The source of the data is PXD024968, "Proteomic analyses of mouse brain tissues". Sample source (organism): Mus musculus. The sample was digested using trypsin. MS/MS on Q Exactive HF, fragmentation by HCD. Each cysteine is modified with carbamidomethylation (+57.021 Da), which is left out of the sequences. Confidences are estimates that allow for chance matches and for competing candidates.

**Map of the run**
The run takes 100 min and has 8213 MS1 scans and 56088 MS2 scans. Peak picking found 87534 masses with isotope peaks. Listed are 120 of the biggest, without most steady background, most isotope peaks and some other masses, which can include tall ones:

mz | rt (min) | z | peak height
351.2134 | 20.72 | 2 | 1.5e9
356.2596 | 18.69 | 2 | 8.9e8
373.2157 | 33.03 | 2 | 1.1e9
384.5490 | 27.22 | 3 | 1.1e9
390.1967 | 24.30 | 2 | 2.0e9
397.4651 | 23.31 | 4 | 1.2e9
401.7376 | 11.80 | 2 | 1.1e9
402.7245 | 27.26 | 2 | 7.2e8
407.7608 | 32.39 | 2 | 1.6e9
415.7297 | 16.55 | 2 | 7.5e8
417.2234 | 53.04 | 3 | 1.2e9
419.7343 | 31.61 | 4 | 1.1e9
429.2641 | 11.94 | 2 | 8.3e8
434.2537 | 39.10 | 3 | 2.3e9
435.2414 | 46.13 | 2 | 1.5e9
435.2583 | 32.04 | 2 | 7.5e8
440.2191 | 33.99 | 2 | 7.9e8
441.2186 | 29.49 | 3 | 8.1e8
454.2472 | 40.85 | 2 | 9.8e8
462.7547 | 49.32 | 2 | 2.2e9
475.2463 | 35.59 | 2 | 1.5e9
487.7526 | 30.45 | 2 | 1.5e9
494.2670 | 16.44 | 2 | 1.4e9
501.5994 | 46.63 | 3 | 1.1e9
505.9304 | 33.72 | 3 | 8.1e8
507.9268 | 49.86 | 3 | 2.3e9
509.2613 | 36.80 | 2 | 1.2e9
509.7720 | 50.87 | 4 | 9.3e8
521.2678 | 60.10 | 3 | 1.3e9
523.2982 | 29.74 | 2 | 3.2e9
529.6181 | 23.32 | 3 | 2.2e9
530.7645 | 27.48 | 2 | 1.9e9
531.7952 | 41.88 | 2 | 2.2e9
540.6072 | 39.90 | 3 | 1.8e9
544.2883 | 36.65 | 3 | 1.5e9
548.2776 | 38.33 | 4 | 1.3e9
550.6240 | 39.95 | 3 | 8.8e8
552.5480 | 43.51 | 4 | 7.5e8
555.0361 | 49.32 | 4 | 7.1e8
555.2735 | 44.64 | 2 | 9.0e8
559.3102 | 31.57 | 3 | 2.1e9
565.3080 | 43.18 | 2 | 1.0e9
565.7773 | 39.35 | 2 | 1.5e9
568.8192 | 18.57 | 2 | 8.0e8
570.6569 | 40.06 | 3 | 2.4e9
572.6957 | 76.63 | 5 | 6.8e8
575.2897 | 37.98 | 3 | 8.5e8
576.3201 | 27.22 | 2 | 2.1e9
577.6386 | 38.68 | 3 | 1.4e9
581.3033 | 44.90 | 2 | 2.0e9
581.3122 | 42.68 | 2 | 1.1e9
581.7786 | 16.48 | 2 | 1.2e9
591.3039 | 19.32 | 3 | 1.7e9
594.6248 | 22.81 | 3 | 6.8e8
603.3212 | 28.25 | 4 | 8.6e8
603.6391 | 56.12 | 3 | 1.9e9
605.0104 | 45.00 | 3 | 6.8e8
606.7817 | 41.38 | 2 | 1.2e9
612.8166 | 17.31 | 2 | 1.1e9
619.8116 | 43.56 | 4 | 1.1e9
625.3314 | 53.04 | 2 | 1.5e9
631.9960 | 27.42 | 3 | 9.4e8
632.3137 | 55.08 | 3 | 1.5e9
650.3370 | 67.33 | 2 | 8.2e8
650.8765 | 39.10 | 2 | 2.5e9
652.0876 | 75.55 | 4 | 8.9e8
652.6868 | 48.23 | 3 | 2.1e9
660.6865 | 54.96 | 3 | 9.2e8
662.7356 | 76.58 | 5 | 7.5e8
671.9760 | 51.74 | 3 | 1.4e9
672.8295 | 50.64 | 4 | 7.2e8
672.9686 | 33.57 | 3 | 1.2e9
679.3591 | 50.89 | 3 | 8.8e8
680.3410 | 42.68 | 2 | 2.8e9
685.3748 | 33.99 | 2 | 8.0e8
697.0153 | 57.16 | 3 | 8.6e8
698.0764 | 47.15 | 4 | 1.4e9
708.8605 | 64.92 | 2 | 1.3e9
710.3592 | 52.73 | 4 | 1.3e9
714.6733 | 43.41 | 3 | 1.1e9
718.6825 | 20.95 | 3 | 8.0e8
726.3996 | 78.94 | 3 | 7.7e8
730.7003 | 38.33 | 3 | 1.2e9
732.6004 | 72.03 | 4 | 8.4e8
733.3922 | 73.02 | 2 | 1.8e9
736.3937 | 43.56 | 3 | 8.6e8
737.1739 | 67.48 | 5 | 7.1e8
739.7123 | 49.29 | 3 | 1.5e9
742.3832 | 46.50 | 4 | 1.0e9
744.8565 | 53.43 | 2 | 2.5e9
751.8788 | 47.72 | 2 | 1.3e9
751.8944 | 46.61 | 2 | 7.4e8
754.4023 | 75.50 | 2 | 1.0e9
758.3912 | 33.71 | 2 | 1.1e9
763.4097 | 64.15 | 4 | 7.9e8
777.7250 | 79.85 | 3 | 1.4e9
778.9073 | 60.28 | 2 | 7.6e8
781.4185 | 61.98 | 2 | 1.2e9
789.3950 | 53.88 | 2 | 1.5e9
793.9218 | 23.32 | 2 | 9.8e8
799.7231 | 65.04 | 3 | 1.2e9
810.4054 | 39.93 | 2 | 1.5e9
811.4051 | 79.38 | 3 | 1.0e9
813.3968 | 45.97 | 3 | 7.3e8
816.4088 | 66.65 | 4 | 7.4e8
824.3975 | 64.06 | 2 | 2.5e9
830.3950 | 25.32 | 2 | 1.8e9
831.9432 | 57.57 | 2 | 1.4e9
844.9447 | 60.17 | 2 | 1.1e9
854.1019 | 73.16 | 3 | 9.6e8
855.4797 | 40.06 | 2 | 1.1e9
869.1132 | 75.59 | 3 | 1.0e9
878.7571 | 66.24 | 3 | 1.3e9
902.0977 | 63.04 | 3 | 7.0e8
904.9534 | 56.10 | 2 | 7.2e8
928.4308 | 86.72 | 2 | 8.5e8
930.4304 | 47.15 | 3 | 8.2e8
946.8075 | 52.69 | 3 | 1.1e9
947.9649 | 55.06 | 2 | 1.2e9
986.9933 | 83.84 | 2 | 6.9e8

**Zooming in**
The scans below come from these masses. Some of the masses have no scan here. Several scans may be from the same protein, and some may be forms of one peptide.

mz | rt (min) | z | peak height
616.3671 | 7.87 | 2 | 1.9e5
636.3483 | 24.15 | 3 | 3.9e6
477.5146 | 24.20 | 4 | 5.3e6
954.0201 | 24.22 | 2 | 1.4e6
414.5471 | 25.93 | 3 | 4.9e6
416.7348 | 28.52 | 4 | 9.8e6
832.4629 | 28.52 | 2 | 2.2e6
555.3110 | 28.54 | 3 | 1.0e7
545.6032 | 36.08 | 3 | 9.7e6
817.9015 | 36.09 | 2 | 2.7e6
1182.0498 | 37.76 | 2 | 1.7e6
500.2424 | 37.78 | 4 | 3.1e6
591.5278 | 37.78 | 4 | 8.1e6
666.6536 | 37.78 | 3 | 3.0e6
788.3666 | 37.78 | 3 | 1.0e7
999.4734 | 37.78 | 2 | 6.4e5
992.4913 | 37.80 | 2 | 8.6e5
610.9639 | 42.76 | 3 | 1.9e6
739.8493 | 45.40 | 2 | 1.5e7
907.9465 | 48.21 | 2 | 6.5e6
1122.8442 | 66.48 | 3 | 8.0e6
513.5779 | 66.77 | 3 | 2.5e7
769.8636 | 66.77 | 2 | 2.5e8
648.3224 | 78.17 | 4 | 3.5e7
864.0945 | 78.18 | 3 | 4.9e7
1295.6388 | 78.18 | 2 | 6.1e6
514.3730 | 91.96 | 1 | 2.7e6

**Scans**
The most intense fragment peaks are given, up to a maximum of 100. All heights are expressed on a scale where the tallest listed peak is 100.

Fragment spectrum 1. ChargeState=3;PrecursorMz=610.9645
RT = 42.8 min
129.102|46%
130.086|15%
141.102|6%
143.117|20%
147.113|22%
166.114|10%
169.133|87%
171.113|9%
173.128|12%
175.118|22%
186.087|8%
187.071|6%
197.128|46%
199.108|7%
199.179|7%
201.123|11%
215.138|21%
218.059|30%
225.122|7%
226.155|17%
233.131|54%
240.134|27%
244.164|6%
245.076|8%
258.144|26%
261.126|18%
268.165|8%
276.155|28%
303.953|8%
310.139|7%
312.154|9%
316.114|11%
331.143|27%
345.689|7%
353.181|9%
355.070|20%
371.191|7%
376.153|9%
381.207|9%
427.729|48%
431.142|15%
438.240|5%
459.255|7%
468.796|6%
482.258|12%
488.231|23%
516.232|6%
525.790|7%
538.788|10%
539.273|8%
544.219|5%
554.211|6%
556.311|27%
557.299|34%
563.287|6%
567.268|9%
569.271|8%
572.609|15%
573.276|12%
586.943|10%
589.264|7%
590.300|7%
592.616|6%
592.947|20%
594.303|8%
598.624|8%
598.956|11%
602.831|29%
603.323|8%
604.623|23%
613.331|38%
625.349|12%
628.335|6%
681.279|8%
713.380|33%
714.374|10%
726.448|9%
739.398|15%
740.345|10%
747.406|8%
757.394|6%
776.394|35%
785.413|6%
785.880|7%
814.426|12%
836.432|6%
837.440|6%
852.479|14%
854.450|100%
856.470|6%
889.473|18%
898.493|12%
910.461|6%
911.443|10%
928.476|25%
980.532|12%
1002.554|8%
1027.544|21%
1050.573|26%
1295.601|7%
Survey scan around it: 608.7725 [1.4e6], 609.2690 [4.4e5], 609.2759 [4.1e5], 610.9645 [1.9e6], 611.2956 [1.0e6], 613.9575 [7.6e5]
Proposed sequence: M[Oxidation]LDAEDIVNTPKPDEK, 0.99
Interpreted peaks: 147.113 (y1); 276.155 (y2); 488.231 (y4); 713.380 (y6); 814.426 (y7); 928.476 (y8); 1027.544 (y9); 628.335 (y11++); 785.880 (y14++); 261.126 (b2); 376.153 (b3); 129.102 (y1-H2O); 130.086 (y1-NH3); 258.144 (y2-H2O); 910.461 (y8-H2O); 911.443 (y8-NH3); 197.128 (b2-CH4SO); 312.154 (b3-CH4SO); 740.345 (b7-CH4SO); 233.131 (a2)
Looks chimeric with: AVPVPTVSWHK (2+, m/z 610.84): 171.113 (b2); 268.165 (b3); 757.394 (y6); 854.450 (y7); 1050.573 (y9)

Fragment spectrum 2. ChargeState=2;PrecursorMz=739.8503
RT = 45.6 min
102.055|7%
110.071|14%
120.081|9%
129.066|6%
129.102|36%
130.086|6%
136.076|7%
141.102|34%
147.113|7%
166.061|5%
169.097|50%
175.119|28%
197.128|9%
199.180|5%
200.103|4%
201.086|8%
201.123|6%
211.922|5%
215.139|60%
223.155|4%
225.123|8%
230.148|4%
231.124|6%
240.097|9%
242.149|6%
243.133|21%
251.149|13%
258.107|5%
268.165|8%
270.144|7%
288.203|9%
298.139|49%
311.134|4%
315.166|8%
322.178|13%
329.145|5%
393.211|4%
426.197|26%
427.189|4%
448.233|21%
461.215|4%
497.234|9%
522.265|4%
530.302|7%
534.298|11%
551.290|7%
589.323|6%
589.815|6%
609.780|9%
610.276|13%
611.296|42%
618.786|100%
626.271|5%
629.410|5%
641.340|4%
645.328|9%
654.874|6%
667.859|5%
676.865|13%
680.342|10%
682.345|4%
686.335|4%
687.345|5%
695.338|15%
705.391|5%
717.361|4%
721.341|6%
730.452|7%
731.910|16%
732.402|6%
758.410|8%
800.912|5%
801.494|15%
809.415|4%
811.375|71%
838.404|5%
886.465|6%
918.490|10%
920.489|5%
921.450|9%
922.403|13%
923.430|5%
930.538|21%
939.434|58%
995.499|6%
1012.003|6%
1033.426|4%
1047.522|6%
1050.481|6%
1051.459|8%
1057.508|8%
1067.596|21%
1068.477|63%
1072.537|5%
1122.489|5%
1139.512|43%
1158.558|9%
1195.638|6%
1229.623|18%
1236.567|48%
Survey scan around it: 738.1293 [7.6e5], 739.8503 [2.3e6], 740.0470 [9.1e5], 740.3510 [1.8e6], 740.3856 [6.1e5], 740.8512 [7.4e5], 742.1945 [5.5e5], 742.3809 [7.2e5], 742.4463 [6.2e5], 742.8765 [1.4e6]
Proposed sequence: ELPAEQAEYCIR, 0.99
Interpreted peaks: 175.119 (y1); 288.203 (y2); 448.233 (y3); 611.296 (y4); 811.375 (y6); 939.434 (y7); 1068.477 (y8); 1139.512 (y9); 1236.567 (y10); 618.786 (y10++); 243.133 (b2); 922.403 (y7-NH3); 461.215 (y7-H2O++); 1051.459 (y8-NH3); 1122.489 (y9-NH3); 609.780 (y10-H2O++); 610.276 (y10-NH3++); 225.123 (b2-H2O); 322.178 (b3-H2O); 393.211 (b4-H2O); 102.055 (a1); 215.139 (a2); 141.102 (PA-CO internal); 169.097 (PA internal); 200.103 (QA internal); 201.086 (AE internal); 240.097 (EQ-H2O internal); 258.107 (EQ internal); 298.139 (PAE internal); 311.134 (AEQ-H2O internal); 329.145 (AEQ internal); 426.197 (PAEQ internal); 497.234 (PAEQA internal); 136.076 (imm(Y))

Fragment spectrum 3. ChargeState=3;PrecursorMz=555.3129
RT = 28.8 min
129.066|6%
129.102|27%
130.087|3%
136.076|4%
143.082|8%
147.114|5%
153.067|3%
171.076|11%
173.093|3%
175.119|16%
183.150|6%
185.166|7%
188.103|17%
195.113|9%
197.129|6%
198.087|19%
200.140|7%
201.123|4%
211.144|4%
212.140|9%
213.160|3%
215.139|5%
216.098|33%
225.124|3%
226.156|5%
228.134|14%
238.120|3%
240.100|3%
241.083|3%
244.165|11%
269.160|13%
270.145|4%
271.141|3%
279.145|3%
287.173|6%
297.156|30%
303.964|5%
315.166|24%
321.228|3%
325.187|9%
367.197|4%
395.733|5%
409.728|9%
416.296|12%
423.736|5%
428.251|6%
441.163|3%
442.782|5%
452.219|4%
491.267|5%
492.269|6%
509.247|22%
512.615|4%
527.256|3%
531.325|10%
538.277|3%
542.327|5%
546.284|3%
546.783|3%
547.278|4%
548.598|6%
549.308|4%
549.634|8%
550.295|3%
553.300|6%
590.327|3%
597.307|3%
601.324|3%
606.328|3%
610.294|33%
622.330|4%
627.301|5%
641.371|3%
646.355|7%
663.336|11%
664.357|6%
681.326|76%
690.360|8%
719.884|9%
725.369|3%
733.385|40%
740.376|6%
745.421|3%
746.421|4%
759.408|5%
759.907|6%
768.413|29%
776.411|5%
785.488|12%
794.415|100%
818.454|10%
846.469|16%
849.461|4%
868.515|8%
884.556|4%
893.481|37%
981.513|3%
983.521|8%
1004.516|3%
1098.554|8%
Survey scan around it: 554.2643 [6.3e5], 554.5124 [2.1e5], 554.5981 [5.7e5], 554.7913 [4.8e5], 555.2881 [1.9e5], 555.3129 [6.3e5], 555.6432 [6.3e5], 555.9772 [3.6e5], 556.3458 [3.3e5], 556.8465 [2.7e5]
Proposed sequence: KPLNIDHLSDDKLR, 0.90
Interpreted peaks: 175.119 (y1); 416.296 (y3); 531.325 (y4); 646.355 (y5); 733.385 (y6); 367.197 (y6++); 846.469 (y7); 423.736 (y7++); 983.521 (y8); 492.269 (y8++); 1098.554 (y9); 606.328 (y10++); 663.336 (y11++); 719.884 (y12++); 768.413 (y13++); 512.615 (y13+++); 226.156 (b2); 818.454 (b7); 409.728 (b7++); 200.140 (y3-NH3++); 315.166 (y5-NH3++); 597.307 (y10-H2O++); 759.408 (y13-H2O++); 759.907 (y13-NH3++); 321.228 (b3-H2O); 664.357 (b6-NH3); 549.308 (p-H2O+++); 549.634 (p-NH3+++); 325.187 (PLN internal); 553.300 (PLNID internal); 690.360 (PLNIDH internal)
Looks chimeric with: NTVIATGGYGR (2+, m/z 554.79): 216.098 (b2); 428.251 (b4); 509.247 (y5); 610.294 (y6); 794.415 (y8); 893.481 (y9)

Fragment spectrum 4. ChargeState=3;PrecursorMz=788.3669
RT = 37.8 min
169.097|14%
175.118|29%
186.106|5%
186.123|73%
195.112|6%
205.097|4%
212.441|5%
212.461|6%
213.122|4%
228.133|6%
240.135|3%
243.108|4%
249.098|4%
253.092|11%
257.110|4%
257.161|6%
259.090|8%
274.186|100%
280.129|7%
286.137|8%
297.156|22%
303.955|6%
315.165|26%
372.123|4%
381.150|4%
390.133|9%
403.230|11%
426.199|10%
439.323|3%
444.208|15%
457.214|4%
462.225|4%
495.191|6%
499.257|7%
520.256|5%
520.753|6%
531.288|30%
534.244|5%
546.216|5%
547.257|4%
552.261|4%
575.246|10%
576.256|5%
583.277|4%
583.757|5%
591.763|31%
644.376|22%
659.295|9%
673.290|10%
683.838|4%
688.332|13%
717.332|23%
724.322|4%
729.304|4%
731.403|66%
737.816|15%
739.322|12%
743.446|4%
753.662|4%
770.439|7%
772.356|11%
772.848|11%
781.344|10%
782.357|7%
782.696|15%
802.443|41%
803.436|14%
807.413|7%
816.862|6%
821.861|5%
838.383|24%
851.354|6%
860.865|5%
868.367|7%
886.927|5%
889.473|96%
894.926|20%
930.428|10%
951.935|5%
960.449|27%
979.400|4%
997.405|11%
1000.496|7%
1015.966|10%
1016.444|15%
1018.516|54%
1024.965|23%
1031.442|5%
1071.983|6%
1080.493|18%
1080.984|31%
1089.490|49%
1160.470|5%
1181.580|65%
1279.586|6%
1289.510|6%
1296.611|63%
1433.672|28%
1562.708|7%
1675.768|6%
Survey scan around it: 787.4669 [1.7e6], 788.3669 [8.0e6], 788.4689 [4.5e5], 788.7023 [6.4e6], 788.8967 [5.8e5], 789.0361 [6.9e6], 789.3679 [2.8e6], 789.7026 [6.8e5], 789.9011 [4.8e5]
Proposed sequence: GKEEMLNQHDYESASLQEVR, 0.99
Interpreted peaks: 175.118 (y1); 274.186 (y2); 403.230 (y3); 531.288 (y4); 644.376 (y5); 731.403 (y6); 802.443 (y7); 889.473 (y8); 1018.516 (y9); 1181.580 (y10); 1296.611 (y11); 1433.672 (y12); 717.332 (y12++); 1675.768 (y14); 838.383 (y14++); 894.926 (y15++); 960.449 (y16++); 1024.965 (y17++); 1089.490 (y18++); 186.123 (b2); 315.165 (b3); 444.208 (b4); 575.246 (b5); 688.332 (b6); 930.428 (b8); 534.244 (b9++); 591.763 (b10++); 673.290 (b11++); 737.816 (b12++); 257.161 (y2-NH3); 1000.496 (y9-H2O); 1279.586 (y11-NH3); 772.356 (y13-H2O++); 772.848 (y13-NH3++); 951.935 (y16-NH3++); 1015.966 (y17-H2O++); 1016.444 (y17-NH3++); 1080.493 (y18-H2O++); 1080.984 (y18-NH3++); 169.097 (b2-NH3); 297.156 (b3-H2O); 426.199 (b4-H2O); 729.304 (b12-NH3++); 851.354 (b15-H2O++); 547.257 (a5); 782.357 (p-H2O+++); 782.696 (p-NH3+++); 228.133 (LN internal); 243.108 (NQ internal); 253.092 (HD internal); 259.090 (EE internal); 372.123 (EEM-H2O internal); 381.150 (QHD internal); 390.133 (EEM internal); 495.191 (NQHD internal)

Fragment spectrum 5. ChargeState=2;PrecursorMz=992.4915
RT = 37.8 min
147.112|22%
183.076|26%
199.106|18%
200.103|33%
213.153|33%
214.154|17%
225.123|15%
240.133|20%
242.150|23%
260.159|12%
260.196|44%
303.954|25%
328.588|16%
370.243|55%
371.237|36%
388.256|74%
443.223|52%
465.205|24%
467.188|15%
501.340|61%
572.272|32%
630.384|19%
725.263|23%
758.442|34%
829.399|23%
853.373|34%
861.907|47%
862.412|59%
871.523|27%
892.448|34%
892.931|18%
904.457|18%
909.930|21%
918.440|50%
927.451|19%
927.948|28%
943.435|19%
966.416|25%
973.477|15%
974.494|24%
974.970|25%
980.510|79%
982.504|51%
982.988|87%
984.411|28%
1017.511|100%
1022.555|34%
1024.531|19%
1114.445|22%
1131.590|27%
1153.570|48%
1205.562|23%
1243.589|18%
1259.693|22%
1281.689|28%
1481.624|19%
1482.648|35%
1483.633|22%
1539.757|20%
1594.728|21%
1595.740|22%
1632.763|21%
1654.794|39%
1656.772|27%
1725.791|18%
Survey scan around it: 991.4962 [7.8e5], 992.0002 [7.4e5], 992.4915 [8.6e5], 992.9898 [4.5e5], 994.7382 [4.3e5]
Proposed sequence: AQKDEEKMEIQEIQLK + an aluminium ion in place of three protons (+23.958 Da) (site open), 0.90
Interpreted peaks: 147.112 (y1); 260.196 (y2); 388.256 (y3); 501.340 (y4); 630.384 (y5); 758.442 (y6); 871.523 (y7); 1131.590 (y9); 1259.693 (y10); 1656.772 (y13); 892.931 (y14++); 200.103 (b2); 443.223 (b4); 572.272 (b5); 725.263 (b6); 853.373 (b7); 984.411 (b8); 1483.633 (b12); 370.243 (y3-H2O); 183.076 (b2-NH3)

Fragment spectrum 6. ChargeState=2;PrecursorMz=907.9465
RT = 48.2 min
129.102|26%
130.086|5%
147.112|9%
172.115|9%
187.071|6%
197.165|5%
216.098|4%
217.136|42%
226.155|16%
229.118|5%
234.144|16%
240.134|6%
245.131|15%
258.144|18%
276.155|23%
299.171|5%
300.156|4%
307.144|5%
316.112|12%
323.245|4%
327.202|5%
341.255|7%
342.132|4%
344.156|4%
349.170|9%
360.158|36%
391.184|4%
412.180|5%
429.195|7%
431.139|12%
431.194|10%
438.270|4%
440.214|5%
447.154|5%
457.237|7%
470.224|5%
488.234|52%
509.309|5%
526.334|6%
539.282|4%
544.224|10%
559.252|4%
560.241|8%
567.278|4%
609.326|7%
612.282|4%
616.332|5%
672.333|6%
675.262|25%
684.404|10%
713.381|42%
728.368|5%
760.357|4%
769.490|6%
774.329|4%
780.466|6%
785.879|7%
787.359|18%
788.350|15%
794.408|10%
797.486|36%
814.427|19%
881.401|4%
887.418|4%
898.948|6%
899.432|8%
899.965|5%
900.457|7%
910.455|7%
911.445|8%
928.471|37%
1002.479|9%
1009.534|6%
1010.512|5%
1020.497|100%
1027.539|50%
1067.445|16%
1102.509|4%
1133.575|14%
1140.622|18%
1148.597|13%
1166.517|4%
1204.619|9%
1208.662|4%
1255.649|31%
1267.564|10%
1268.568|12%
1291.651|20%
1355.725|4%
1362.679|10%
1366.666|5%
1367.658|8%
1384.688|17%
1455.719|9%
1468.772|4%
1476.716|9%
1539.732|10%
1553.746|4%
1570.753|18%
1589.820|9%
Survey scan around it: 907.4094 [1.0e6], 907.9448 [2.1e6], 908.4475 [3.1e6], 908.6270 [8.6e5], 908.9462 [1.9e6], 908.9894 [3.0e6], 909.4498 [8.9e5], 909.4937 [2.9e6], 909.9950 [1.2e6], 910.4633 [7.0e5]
Relative to scan 1, this peptide measures about 15.99 Da lighter. Shared peaks include that scan's y1, y2, y4, y6, y7, y8, y9 and y14++. Moved by the same mass: that scan's b2 to 245.131, b3 to 360.158.
Proposed sequence: MLDAEDIVNTPKPDEK, 0.99
Interpreted peaks: 147.112 (y1); 276.155 (y2); 391.184 (y3); 488.234 (y4); 616.332 (y5); 713.381 (y6); 814.427 (y7); 928.471 (y8); 1027.539 (y9); 1140.622 (y10); 1255.649 (y11); 1384.688 (y12); 1455.719 (y13); 728.368 (y13++); 1570.753 (y14); 785.879 (y14++); 245.131 (b2); 360.158 (b3); 431.194 (b4); 560.241 (b5); 675.262 (b6); 788.350 (b7); 887.418 (b8); 1102.509 (b10); 1539.732 (b14); 129.102 (y1-H2O); 130.086 (y1-NH3); 258.144 (y2-H2O); 470.224 (y4-H2O); 910.455 (y8-H2O); 911.445 (y8-NH3); 1009.534 (y9-H2O); 1010.512 (y9-NH3); 1367.658 (y12-NH3); 217.136 (a2); 760.357 (a7); 899.432 (p-NH3++); 187.071 (DA internal); 226.155 (PK internal); 229.118 (LD internal); 300.156 (LDA internal); 316.112 (DAE internal); 327.202 (IVN internal); 429.195 (LDAE internal); 431.139 (DAED internal); 567.278 (PKPDE internal)
Looks chimeric with: AGSMTVTVGETCALECK (2+, m/z 907.41): 216.098 (b3); 307.144 (y2); 1067.445 (y9); 1166.517 (y10); 1267.564 (y11)

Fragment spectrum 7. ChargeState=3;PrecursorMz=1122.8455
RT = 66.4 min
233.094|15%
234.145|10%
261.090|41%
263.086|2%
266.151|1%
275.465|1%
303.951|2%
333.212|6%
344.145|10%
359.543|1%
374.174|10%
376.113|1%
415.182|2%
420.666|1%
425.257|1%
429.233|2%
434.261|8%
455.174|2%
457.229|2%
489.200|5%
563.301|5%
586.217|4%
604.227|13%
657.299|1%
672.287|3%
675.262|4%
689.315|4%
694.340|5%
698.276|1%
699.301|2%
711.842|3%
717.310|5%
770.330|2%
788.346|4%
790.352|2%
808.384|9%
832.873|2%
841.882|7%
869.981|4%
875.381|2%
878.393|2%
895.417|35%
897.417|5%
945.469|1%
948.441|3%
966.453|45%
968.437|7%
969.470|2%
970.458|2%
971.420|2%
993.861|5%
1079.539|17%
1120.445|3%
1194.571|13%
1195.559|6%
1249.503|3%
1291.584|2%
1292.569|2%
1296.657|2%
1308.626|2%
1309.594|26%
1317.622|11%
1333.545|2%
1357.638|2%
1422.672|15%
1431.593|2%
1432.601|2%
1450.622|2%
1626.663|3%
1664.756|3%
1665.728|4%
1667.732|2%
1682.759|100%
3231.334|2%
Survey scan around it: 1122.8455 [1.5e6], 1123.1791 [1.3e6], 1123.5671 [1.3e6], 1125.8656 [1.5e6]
Proposed sequence: YCQEELDRLSKDFMENISTFFVPCGH[Oxidation]K, 0.20; alternatively YCQEELDRLSKDFMENISTFFVP[Oxidation]CGHK, 0.10
Localization is not certain.
Interpreted peaks (top candidate): 1195.559 (y10); 1308.626 (y11); 1682.759 (y14); 841.882 (y14++); 1422.672 (b11); 711.842 (b11++); 1664.756 (y14-H2O); 1665.728 (y14-NH3); 832.873 (y14-H2O++); 1667.732 (b13-NH3)

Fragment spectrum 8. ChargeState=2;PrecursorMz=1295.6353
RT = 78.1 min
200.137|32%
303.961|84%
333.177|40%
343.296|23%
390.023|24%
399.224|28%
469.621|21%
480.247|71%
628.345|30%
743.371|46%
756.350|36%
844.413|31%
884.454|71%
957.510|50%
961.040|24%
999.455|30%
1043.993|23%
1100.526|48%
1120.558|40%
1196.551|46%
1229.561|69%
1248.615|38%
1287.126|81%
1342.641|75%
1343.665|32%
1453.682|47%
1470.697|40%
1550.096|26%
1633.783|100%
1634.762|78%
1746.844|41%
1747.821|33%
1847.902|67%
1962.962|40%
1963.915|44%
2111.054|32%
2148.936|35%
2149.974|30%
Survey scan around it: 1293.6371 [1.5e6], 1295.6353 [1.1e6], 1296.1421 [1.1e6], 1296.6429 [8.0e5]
Proposed sequence: AKELWDTLYQLETDKFEFGEK, 0.99
Interpreted peaks: 333.177 (y3); 480.247 (y4); 756.350 (y6); 884.454 (y7); 1100.526 (y9); 1229.561 (y10); 1342.641 (y11); 1470.697 (y12); 1633.783 (y13); 1746.844 (y14); 1847.902 (y15); 1962.962 (y16); 200.137 (b2); 628.345 (b5); 743.371 (b6); 844.413 (b7); 957.510 (b8); 1120.558 (b9); 1248.615 (b10); 2111.054 (b17); 1453.682 (y12-NH3); 1287.126 (p-NH3++)

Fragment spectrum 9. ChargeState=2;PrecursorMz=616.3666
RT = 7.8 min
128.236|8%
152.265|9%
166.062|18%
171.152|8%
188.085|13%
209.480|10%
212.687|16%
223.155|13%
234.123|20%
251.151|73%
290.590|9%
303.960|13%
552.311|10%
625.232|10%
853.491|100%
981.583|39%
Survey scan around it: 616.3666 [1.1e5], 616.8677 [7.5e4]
Proposed sequence: LHKPPRVQEK, 0.60
Interpreted peaks: 853.491 (y7); 981.583 (y8); 251.151 (b2); 223.155 (a2)

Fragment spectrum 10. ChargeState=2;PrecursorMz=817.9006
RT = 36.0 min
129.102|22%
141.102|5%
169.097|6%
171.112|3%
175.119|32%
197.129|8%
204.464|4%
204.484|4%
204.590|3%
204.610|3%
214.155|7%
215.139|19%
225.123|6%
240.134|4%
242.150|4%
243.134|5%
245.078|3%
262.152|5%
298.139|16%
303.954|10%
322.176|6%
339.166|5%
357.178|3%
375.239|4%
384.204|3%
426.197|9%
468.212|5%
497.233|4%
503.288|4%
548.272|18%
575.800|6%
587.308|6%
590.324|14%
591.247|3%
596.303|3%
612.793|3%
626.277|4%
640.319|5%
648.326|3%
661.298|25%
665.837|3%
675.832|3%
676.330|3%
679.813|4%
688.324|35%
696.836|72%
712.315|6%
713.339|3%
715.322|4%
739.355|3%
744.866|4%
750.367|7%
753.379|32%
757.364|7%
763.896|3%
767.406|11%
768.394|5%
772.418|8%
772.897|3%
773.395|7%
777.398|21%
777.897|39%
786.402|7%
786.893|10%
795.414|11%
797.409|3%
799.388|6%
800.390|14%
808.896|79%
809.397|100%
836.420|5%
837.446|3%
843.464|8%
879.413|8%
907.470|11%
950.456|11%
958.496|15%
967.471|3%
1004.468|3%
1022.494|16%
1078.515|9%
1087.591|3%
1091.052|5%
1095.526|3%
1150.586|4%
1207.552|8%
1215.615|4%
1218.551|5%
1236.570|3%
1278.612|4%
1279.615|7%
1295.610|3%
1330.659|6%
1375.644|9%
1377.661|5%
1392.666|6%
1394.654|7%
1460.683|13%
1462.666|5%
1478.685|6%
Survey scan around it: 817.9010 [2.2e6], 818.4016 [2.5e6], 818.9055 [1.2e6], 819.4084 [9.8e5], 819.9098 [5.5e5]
Against scan 2, this peptide measures about 156.10 Da heavier. The peaks in common include scan 2's b2 and y1. Moved by the same mass, divided by the ion's charge: that scan's y6 to 967.471 (y7 here), y7 to 1095.526 (y8 here), y9 to 1295.610 (y10 here), y10 to 1392.666 (y11 here), y10++ to 696.836 (y11++ here).
Proposed sequence: ELPAEQAEYCIRR, 0.99
Interpreted peaks: 175.119 (y1); 967.471 (y7); 1095.526 (y8); 548.272 (y8++); 612.793 (y9++); 1295.610 (y10); 1392.666 (y11); 696.836 (y11++); 753.379 (y12++); 243.134 (b2); 739.355 (b7); 1460.683 (b12); 587.308 (y4-NH3); 750.367 (y5-NH3); 879.413 (y6-NH3); 950.456 (y7-NH3); 1078.515 (y8-NH3); 1207.552 (y9-NH3); 1375.644 (y11-NH3); 688.324 (y11-NH3++); 744.866 (y12-NH3++); 225.123 (b2-H2O); 322.176 (b3-H2O); 215.139 (a2); 808.896 (p-H2O++); 141.102 (PA-CO internal); 169.097 (PA internal); 298.139 (PAE internal); 426.197 (PAEQ internal); 497.233 (PAEQA internal); 626.277 (PAEQAE internal); 809.397 (p-H2O++ M+1)
Looks chimeric with: QLDEKDAM[Oxidation]VSQLSR (2+, m/z 818.40): 242.150 (b2); 262.152 (y2); 357.178 (b3); 590.324 (y5); 907.470 (y8); 1022.494 (y9); 1150.586 (y10); 1394.654 (y12)

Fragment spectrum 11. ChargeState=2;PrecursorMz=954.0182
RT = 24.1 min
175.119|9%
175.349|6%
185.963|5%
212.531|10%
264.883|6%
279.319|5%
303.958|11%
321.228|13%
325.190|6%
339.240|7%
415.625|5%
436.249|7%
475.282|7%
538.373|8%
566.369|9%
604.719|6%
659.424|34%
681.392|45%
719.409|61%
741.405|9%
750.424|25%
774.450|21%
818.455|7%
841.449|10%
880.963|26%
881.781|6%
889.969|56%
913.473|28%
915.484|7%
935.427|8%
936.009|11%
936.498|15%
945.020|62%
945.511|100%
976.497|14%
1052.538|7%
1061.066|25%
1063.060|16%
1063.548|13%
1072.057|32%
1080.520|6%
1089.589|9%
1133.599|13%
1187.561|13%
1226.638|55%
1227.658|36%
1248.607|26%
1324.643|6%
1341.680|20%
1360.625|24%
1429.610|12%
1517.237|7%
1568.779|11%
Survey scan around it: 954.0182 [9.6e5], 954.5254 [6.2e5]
Relative to scan 3, the neutral mass is about 243.10 Da heavier. Recurring here: that scan's b7. Moved by the same mass, divided by the ion's charge: that scan's y6 to 976.497 (y8 here), y7 to 1089.589 (y9 here), y8 to 1226.638 (y10 here), y9 to 1341.680 (y11 here), y12++ to 841.449 (y14++ here).
Proposed sequence: KPLNIDHLSDDKLRDK, 0.99
Interpreted peaks: 659.424 (y5); 774.450 (y6); 976.497 (y8); 1089.589 (y9); 1226.638 (y10); 1341.680 (y11); 1568.779 (y13); 841.449 (y14++); 889.969 (y15++); 339.240 (b3); 566.369 (b5); 681.392 (b6); 818.455 (b7); 1133.599 (b10); 1248.607 (b11); 880.963 (b15++); 1324.643 (y11-NH3); 321.228 (b3-H2O); 436.249 (b4-NH3); 538.373 (a5); 945.020 (p-H2O++); 945.511 (p-NH3++); 325.190 (PLN internal)

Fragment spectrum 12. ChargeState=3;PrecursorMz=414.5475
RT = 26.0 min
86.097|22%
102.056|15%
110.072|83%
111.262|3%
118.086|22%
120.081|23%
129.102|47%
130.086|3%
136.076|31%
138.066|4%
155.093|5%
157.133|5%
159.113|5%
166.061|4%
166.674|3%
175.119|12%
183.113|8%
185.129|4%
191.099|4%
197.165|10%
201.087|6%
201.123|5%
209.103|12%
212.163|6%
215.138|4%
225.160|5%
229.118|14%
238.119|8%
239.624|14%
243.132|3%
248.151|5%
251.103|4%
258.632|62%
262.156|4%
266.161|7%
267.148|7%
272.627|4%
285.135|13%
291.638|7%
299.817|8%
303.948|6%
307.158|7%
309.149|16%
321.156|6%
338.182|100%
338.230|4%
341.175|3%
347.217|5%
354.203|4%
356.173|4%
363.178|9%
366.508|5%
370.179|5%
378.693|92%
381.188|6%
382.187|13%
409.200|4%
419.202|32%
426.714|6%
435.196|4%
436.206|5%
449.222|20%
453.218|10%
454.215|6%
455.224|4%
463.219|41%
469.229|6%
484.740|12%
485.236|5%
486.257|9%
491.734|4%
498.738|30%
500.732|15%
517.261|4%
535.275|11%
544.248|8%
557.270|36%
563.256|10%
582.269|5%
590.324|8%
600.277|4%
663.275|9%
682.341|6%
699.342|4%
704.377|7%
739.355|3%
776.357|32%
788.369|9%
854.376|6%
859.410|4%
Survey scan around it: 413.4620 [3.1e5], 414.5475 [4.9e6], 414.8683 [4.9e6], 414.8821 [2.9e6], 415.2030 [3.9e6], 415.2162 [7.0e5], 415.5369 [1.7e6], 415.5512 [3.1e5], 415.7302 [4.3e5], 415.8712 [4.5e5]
Proposed sequence: KLEDFRDYR, 0.99
Interpreted peaks: 175.119 (y1); 338.182 (y2); 378.693 (y5++); 436.206 (y6++); 500.732 (y7++); 557.270 (y8++); 486.257 (b4); 321.156 (y2-NH3); 435.196 (y3-H2O); 739.355 (y5-NH3); 370.179 (y5-NH3++); 854.376 (y6-NH3); 225.160 (b2-NH3); 354.203 (b3-NH3); 469.229 (b4-NH3); 419.202 (DFR internal); 582.269 (FRDY internal); 86.097 (imm(L/I)); 102.056 (imm(E)); 120.081 (imm(F)); 136.076 (imm(Y))
Looks chimeric with: HKDYPFHAEV (3+, m/z 414.87): 118.086 (y1); 266.161 (b2); 381.188 (b3); 455.224 (y4); 544.248 (b4); 699.342 (y6); 788.369 (b6)

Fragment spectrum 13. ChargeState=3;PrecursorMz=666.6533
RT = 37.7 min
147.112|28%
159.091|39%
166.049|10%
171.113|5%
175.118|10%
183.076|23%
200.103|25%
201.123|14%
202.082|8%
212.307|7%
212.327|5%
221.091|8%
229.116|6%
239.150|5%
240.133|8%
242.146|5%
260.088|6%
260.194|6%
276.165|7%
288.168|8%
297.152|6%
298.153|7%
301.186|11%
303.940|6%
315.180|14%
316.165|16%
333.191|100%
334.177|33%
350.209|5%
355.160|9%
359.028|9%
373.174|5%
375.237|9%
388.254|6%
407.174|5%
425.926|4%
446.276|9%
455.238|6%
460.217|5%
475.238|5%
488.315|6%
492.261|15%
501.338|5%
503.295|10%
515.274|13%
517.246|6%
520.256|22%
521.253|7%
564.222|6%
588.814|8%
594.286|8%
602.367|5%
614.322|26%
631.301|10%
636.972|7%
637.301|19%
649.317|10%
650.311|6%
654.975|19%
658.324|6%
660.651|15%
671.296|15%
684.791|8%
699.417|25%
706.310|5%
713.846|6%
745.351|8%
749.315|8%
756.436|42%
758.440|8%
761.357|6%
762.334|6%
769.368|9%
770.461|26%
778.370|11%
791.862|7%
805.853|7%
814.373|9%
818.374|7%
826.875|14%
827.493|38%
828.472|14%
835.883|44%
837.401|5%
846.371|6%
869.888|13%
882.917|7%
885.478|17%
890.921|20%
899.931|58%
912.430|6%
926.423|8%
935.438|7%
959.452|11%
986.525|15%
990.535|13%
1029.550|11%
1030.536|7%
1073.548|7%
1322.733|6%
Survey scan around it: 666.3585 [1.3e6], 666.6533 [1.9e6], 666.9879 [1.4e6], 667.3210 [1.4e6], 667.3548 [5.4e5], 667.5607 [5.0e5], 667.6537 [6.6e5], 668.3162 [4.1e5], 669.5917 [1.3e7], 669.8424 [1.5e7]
Compared with scan 5, the neutral mass is about 13.97 Da heavier. Shared peaks include scan 5's b2, y1, y2, y3, y4 and y6. Shifted by that mass, divided by the ion's charge: scan 5's y14++ to 899.931.
Proposed sequence: AQKDEEKMEIQEIQLK, carrying a calcium ion in place of two protons (+37.947 Da) at an undetermined site, 0.90
Interpreted peaks: 147.112 (y1); 260.194 (y2); 388.254 (y3); 501.338 (y4); 758.440 (y6); 713.846 (y11++); 778.370 (y12++); 835.883 (y13++); 899.931 (y14++); 200.103 (b2); 564.222 (b9++); 684.791 (b11++); 749.315 (b12++); 805.853 (b13++); 869.888 (b14++); 926.423 (b15++); 769.368 (y12-H2O++); 826.875 (y13-H2O++); 890.921 (y14-H2O++); 183.076 (b2-NH3); 660.651 (p-H2O+++); 355.160 (KDE-H2O internal); 373.174 (KDE internal)

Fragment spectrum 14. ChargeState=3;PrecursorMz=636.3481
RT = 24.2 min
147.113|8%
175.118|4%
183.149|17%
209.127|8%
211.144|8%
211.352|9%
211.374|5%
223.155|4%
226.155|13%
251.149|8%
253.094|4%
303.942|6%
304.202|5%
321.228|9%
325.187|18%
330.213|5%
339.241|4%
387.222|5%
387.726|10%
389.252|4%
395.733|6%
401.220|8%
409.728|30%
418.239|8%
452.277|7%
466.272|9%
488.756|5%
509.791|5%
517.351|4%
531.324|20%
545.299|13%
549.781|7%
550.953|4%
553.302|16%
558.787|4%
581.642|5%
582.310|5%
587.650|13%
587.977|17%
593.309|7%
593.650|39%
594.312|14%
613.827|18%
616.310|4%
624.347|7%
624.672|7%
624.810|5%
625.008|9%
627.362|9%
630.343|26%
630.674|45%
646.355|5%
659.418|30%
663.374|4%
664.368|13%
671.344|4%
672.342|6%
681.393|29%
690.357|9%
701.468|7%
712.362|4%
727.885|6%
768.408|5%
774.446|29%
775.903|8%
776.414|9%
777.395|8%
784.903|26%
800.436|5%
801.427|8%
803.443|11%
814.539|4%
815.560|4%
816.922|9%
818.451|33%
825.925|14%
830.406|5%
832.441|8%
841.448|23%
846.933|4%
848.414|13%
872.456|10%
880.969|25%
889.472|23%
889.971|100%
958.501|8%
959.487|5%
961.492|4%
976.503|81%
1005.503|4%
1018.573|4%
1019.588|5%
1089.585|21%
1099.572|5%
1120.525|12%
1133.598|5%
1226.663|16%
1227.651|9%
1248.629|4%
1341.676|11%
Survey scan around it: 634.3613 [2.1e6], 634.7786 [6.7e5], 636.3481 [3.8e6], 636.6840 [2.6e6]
The same neutral mass as scan 11, in a different charge state and at about the same time. Recurring here: that scan's b15++, y5, y6, y8, y9, y11, y14++ and y15++.
Proposed sequence: KPLNIDHLSDDKLRDK, 0.99
Interpreted peaks: 147.113 (y1); 418.239 (y3); 531.324 (y4); 659.418 (y5); 330.213 (y5++); 774.446 (y6); 387.726 (y6++); 889.472 (y7); 976.503 (y8); 488.756 (y8++); 1089.585 (y9); 545.299 (y9++); 613.827 (y10++); 1341.676 (y11); 671.344 (y11++); 727.885 (y12++); 784.903 (y13++); 841.448 (y14++); 889.971 (y15++); 593.650 (y15+++); 226.155 (b2); 339.241 (b3); 681.393 (b6); 818.451 (b7); 409.728 (b7++); 466.272 (b8++); 1018.573 (b9); 509.791 (b9++); 1133.598 (b10); 1248.629 (b11); 624.810 (b11++); 880.969 (b15++); 401.220 (y3-NH3); 872.456 (y7-NH3); 958.501 (y8-H2O); 959.487 (y8-NH3); 775.903 (y13-H2O++); 832.441 (y14-H2O++); 209.127 (b2-NH3); 321.228 (b3-H2O); 663.374 (b6-H2O); 664.368 (b6-NH3); 800.436 (b7-H2O); 801.427 (b7-NH3); 558.787 (b10-NH3++); 630.343 (p-H2O+++); 630.674 (p-NH3+++); 183.149 (PL-CO internal); 211.144 (PL internal); 223.155 (HL-CO internal); 251.149 (HL internal); 253.094 (DH internal); 325.187 (PLN internal); 553.302 (PLNID internal); 690.357 (PLNIDH internal)

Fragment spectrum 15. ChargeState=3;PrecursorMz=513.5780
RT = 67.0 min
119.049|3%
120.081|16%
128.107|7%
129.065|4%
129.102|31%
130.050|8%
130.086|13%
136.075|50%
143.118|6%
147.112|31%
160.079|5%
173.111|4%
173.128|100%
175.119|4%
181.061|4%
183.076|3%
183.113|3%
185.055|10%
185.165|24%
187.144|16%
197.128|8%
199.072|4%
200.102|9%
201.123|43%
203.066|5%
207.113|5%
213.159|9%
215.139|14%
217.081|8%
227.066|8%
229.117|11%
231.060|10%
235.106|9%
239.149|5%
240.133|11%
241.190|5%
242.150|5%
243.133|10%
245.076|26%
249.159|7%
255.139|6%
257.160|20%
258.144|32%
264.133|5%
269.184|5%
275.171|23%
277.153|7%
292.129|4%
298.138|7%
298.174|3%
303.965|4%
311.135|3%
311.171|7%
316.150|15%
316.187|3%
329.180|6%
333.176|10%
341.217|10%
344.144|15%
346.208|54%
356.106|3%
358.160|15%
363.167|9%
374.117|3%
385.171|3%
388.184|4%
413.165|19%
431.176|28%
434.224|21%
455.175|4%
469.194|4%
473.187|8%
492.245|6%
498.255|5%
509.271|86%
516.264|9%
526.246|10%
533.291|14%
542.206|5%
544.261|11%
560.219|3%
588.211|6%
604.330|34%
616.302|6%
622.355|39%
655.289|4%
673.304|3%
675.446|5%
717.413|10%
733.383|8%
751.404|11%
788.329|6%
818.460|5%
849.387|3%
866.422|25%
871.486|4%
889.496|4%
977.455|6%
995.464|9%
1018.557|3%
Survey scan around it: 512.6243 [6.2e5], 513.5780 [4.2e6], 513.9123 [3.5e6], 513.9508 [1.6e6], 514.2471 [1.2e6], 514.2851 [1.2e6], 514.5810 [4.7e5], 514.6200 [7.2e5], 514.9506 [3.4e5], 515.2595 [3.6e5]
Proposed sequence: SIDDLEDELYAQK, 0.99
Interpreted peaks: 147.112 (y1); 275.171 (y2); 346.208 (y3); 509.271 (y4); 255.139 (y4++); 622.355 (y5); 751.404 (y6); 866.422 (y7); 995.464 (y8); 201.123 (b2); 316.150 (b3); 431.176 (b4); 544.261 (b5); 673.304 (b6); 788.329 (b7); 129.102 (y1-H2O); 130.086 (y1-NH3); 257.160 (y2-H2O); 258.144 (y2-NH3); 329.180 (y3-NH3); 492.245 (y4-NH3); 733.383 (y6-H2O); 977.455 (y8-H2O); 183.113 (b2-H2O); 298.138 (b3-H2O); 413.165 (b4-H2O); 526.246 (b5-H2O); 655.289 (b6-H2O); 173.128 (a2); 516.264 (a5); 200.102 (AQ internal); 203.066 (DD-CO internal); 207.113 (YA-CO internal); 215.139 (LE-CO internal); 217.081 (ED-CO internal); 227.066 (ED-H2O internal); 229.117 (ID internal); 231.060 (DD internal); 235.106 (YA internal); 243.133 (LE internal); 245.076 (ED internal); 249.159 (LY-CO internal); 277.153 (LY internal); 344.144 (IDD internal); 356.106 (EDE-H2O internal); 358.160 (DLE internal); 363.167 (YAQ internal); 374.117 (EDE internal); 473.187 (DDLE internal); 136.075 (imm(Y))
Looks chimeric with: VIQYFATIAVTGEK (3+, m/z 513.95): 213.159 (b2); 333.176 (y3); 341.217 (b3); 434.224 (y4); 533.291 (y5); 604.330 (y6); 717.413 (y7); 818.460 (y8); 889.496 (y9)

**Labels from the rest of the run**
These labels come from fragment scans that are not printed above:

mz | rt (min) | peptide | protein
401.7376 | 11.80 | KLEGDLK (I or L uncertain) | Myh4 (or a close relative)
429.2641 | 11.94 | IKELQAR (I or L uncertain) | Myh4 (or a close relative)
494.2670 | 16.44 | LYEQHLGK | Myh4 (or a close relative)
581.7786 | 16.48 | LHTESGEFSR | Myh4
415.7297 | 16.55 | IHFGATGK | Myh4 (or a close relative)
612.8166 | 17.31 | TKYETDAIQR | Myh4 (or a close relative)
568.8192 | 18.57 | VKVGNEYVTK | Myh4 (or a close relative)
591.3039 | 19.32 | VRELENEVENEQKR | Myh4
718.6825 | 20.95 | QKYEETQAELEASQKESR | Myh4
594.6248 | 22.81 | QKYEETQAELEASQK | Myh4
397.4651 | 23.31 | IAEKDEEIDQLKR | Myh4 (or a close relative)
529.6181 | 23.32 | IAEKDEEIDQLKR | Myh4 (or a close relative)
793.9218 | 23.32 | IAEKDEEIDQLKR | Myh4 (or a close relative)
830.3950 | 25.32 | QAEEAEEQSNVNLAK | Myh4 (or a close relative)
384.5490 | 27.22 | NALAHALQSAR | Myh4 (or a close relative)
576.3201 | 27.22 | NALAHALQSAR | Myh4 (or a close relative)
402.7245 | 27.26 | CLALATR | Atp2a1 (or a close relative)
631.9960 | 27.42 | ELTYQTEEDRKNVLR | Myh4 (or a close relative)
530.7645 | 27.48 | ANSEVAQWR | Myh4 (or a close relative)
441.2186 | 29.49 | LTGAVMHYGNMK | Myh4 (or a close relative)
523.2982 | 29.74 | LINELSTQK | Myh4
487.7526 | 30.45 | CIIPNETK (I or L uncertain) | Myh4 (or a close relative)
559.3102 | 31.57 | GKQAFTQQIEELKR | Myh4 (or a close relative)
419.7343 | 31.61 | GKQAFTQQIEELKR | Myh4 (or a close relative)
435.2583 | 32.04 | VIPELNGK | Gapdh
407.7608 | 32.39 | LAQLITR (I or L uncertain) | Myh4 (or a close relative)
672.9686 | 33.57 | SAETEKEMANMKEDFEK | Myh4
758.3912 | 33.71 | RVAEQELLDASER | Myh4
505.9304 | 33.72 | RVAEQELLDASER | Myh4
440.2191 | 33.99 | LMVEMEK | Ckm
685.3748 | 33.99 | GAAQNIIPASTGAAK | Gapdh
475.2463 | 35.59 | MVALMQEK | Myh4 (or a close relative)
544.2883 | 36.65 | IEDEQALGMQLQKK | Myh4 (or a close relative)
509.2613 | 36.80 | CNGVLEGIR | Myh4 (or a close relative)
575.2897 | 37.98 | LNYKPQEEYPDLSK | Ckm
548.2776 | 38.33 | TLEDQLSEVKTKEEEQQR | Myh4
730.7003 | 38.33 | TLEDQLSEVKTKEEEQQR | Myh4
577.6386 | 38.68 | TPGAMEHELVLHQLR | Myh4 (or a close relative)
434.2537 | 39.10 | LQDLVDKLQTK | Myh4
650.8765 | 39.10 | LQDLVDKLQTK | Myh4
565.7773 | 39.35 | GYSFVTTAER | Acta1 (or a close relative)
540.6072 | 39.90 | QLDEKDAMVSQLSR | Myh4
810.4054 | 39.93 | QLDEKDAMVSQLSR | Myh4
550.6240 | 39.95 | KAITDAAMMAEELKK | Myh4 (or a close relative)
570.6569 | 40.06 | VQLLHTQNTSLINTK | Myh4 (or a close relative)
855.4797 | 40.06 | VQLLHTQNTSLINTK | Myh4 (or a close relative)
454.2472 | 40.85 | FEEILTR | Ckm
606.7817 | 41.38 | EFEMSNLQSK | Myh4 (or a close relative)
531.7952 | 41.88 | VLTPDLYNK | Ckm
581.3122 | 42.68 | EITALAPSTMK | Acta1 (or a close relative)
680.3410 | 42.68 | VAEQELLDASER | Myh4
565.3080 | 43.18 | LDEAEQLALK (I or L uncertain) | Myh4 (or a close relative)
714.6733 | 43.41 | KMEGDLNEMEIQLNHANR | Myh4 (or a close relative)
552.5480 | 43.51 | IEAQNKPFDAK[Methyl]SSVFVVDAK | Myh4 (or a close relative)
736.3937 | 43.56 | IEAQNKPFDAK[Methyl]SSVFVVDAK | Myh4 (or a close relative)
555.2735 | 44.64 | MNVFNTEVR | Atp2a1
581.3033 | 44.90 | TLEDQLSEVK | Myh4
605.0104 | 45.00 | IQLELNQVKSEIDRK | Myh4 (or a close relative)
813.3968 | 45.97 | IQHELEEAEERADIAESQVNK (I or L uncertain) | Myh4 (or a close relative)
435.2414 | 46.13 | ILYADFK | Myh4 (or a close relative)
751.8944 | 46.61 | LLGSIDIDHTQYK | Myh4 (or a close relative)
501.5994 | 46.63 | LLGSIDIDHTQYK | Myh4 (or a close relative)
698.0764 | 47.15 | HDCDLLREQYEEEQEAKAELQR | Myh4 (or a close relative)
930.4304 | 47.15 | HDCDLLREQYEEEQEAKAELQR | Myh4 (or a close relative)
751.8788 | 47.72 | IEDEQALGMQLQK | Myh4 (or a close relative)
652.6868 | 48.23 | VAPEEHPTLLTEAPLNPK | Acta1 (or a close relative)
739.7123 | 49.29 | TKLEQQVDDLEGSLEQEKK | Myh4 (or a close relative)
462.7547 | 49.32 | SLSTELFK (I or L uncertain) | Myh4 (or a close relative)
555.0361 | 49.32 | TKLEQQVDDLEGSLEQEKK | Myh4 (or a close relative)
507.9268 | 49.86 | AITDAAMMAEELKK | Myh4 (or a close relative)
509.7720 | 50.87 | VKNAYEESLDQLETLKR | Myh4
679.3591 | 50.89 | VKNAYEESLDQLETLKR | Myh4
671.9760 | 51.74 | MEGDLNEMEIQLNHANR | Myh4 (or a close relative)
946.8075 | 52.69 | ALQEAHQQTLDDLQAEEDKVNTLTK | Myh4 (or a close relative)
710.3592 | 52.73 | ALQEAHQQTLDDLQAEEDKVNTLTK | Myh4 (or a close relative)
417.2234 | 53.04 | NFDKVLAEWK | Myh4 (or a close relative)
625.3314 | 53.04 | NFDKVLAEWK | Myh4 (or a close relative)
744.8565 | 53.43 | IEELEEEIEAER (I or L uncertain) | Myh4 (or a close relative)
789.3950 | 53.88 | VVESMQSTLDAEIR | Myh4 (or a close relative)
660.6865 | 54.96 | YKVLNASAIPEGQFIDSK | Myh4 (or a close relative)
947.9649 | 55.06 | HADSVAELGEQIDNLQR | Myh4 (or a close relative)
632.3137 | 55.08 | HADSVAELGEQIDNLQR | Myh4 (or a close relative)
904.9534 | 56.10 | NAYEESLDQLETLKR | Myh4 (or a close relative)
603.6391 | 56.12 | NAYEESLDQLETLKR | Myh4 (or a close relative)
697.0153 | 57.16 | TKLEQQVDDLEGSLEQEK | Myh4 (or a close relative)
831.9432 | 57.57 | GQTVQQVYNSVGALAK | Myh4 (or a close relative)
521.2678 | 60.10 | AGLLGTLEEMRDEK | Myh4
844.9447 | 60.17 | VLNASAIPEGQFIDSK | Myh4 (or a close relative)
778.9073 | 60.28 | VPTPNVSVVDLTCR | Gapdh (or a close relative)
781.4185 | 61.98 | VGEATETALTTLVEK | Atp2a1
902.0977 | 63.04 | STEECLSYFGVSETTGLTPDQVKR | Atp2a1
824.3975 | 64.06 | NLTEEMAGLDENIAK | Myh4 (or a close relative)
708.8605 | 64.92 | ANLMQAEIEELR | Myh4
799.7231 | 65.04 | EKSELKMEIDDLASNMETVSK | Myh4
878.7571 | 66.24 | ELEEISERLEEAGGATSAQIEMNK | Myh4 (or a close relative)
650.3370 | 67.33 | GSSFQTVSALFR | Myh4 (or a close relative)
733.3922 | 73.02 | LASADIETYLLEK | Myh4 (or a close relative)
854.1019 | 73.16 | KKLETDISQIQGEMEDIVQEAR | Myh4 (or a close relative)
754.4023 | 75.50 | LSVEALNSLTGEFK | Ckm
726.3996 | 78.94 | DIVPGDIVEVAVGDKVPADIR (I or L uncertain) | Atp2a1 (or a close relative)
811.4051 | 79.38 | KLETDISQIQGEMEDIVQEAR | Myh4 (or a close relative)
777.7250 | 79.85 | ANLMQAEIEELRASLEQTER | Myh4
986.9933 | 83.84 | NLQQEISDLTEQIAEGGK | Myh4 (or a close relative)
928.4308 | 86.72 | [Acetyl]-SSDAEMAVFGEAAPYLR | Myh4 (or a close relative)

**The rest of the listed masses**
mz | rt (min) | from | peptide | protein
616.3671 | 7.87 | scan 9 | LHKPPRVQEK (uncertain) | Actn3, if the peptide is right
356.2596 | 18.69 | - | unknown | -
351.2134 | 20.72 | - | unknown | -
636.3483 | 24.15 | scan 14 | KPLNIDHLSDDKLRDK | Tnnt3
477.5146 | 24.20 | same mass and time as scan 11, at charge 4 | KPLNIDHLSDDKLRDK | Tnnt3
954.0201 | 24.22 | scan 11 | KPLNIDHLSDDKLRDK | Tnnt3
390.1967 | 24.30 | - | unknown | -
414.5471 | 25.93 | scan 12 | KLEDFRDYR | Actn3 (or a close relative)
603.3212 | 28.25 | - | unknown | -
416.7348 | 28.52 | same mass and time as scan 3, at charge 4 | KPLNIDHLSDDKLR | Tnnt3
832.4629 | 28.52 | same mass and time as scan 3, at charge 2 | KPLNIDHLSDDKLR | Tnnt3
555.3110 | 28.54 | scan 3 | KPLNIDHLSDDKLR | Tnnt3
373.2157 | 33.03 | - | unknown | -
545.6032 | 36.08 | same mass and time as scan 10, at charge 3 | ELPAEQAEYCIRR | Actn3
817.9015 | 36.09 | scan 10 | ELPAEQAEYCIRR | Actn3
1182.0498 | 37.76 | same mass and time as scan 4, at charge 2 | GKEEMLNQHDYESASLQEVR | Actn3
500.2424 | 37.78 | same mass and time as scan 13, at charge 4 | AQKDEEKMEIQEIQLK with a calcium ion in place of two protons (+37.947 Da) (unlocalised) | Tpm1
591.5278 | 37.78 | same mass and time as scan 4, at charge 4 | GKEEMLNQHDYESASLQEVR | Actn3
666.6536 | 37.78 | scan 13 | AQKDEEKMEIQEIQLK, carrying a calcium ion in place of two protons (+37.947 Da) at an undetermined site | Tpm1
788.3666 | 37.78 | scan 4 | GKEEMLNQHDYESASLQEVR | Actn3
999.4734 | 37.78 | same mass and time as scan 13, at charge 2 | AQKDEEKMEIQEIQLK and a calcium ion in place of two protons (+37.947 Da), position not fixed by the fragments | Tpm1
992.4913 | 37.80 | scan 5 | AQKDEEKMEIQEIQLK + an aluminium ion in place of three protons (+23.958 Da) (site open) | Tpm1
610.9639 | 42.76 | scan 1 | M[Oxidation]LDAEDIVNTPKPDEK | Actn3
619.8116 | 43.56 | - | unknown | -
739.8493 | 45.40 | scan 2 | ELPAEQAEYCIR | Actn3
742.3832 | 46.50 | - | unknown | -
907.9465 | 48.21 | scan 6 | MLDAEDIVNTPKPDEK | Actn3
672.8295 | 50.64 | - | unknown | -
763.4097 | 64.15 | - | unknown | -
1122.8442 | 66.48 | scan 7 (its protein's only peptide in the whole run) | YCQEELDRLSKDFMENISTFFVPCGH[Oxidation]K (only a guess) | Gbp6, if the peptide is right (rests on one peptide)
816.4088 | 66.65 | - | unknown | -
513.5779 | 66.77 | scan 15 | SIDDLEDELYAQK | Tpm1
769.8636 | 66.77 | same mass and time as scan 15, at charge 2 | SIDDLEDELYAQK | Tpm1
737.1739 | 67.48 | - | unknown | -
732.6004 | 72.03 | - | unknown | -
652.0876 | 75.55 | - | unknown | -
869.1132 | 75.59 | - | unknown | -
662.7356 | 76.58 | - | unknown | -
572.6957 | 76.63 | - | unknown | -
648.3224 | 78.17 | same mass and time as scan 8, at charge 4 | AKELWDTLYQLETDKFEFGEK | Tnnt3
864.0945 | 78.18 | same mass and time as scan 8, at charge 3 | AKELWDTLYQLETDKFEFGEK | Tnnt3
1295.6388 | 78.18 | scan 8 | AKELWDTLYQLETDKFEFGEK | Tnnt3
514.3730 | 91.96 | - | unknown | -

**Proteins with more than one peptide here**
- Scans 1, 2, 4, 6, 10 and 12: 5 peptides of Alpha-actinin-3 (Actn3, O88990). These scans cover residues 234-249, 325-333, 425-444 and 859-871 of its 900 residues. 1 of the peptides could also come from a close relative. Scan 9 may belong here too.
- Scans 3, 8, 11 and 14: 3 peptides of Troponin T, fast skeletal muscle (Tnnt3, Q9QZ47). These scans cover residues 198-234 of its 272 residues.
- Scans 5, 13 and 15: 2 peptides of Tropomyosin alpha-1 chain (Tpm1, P58771). These scans cover residues 134-149 and 252-264 of its 284 residues.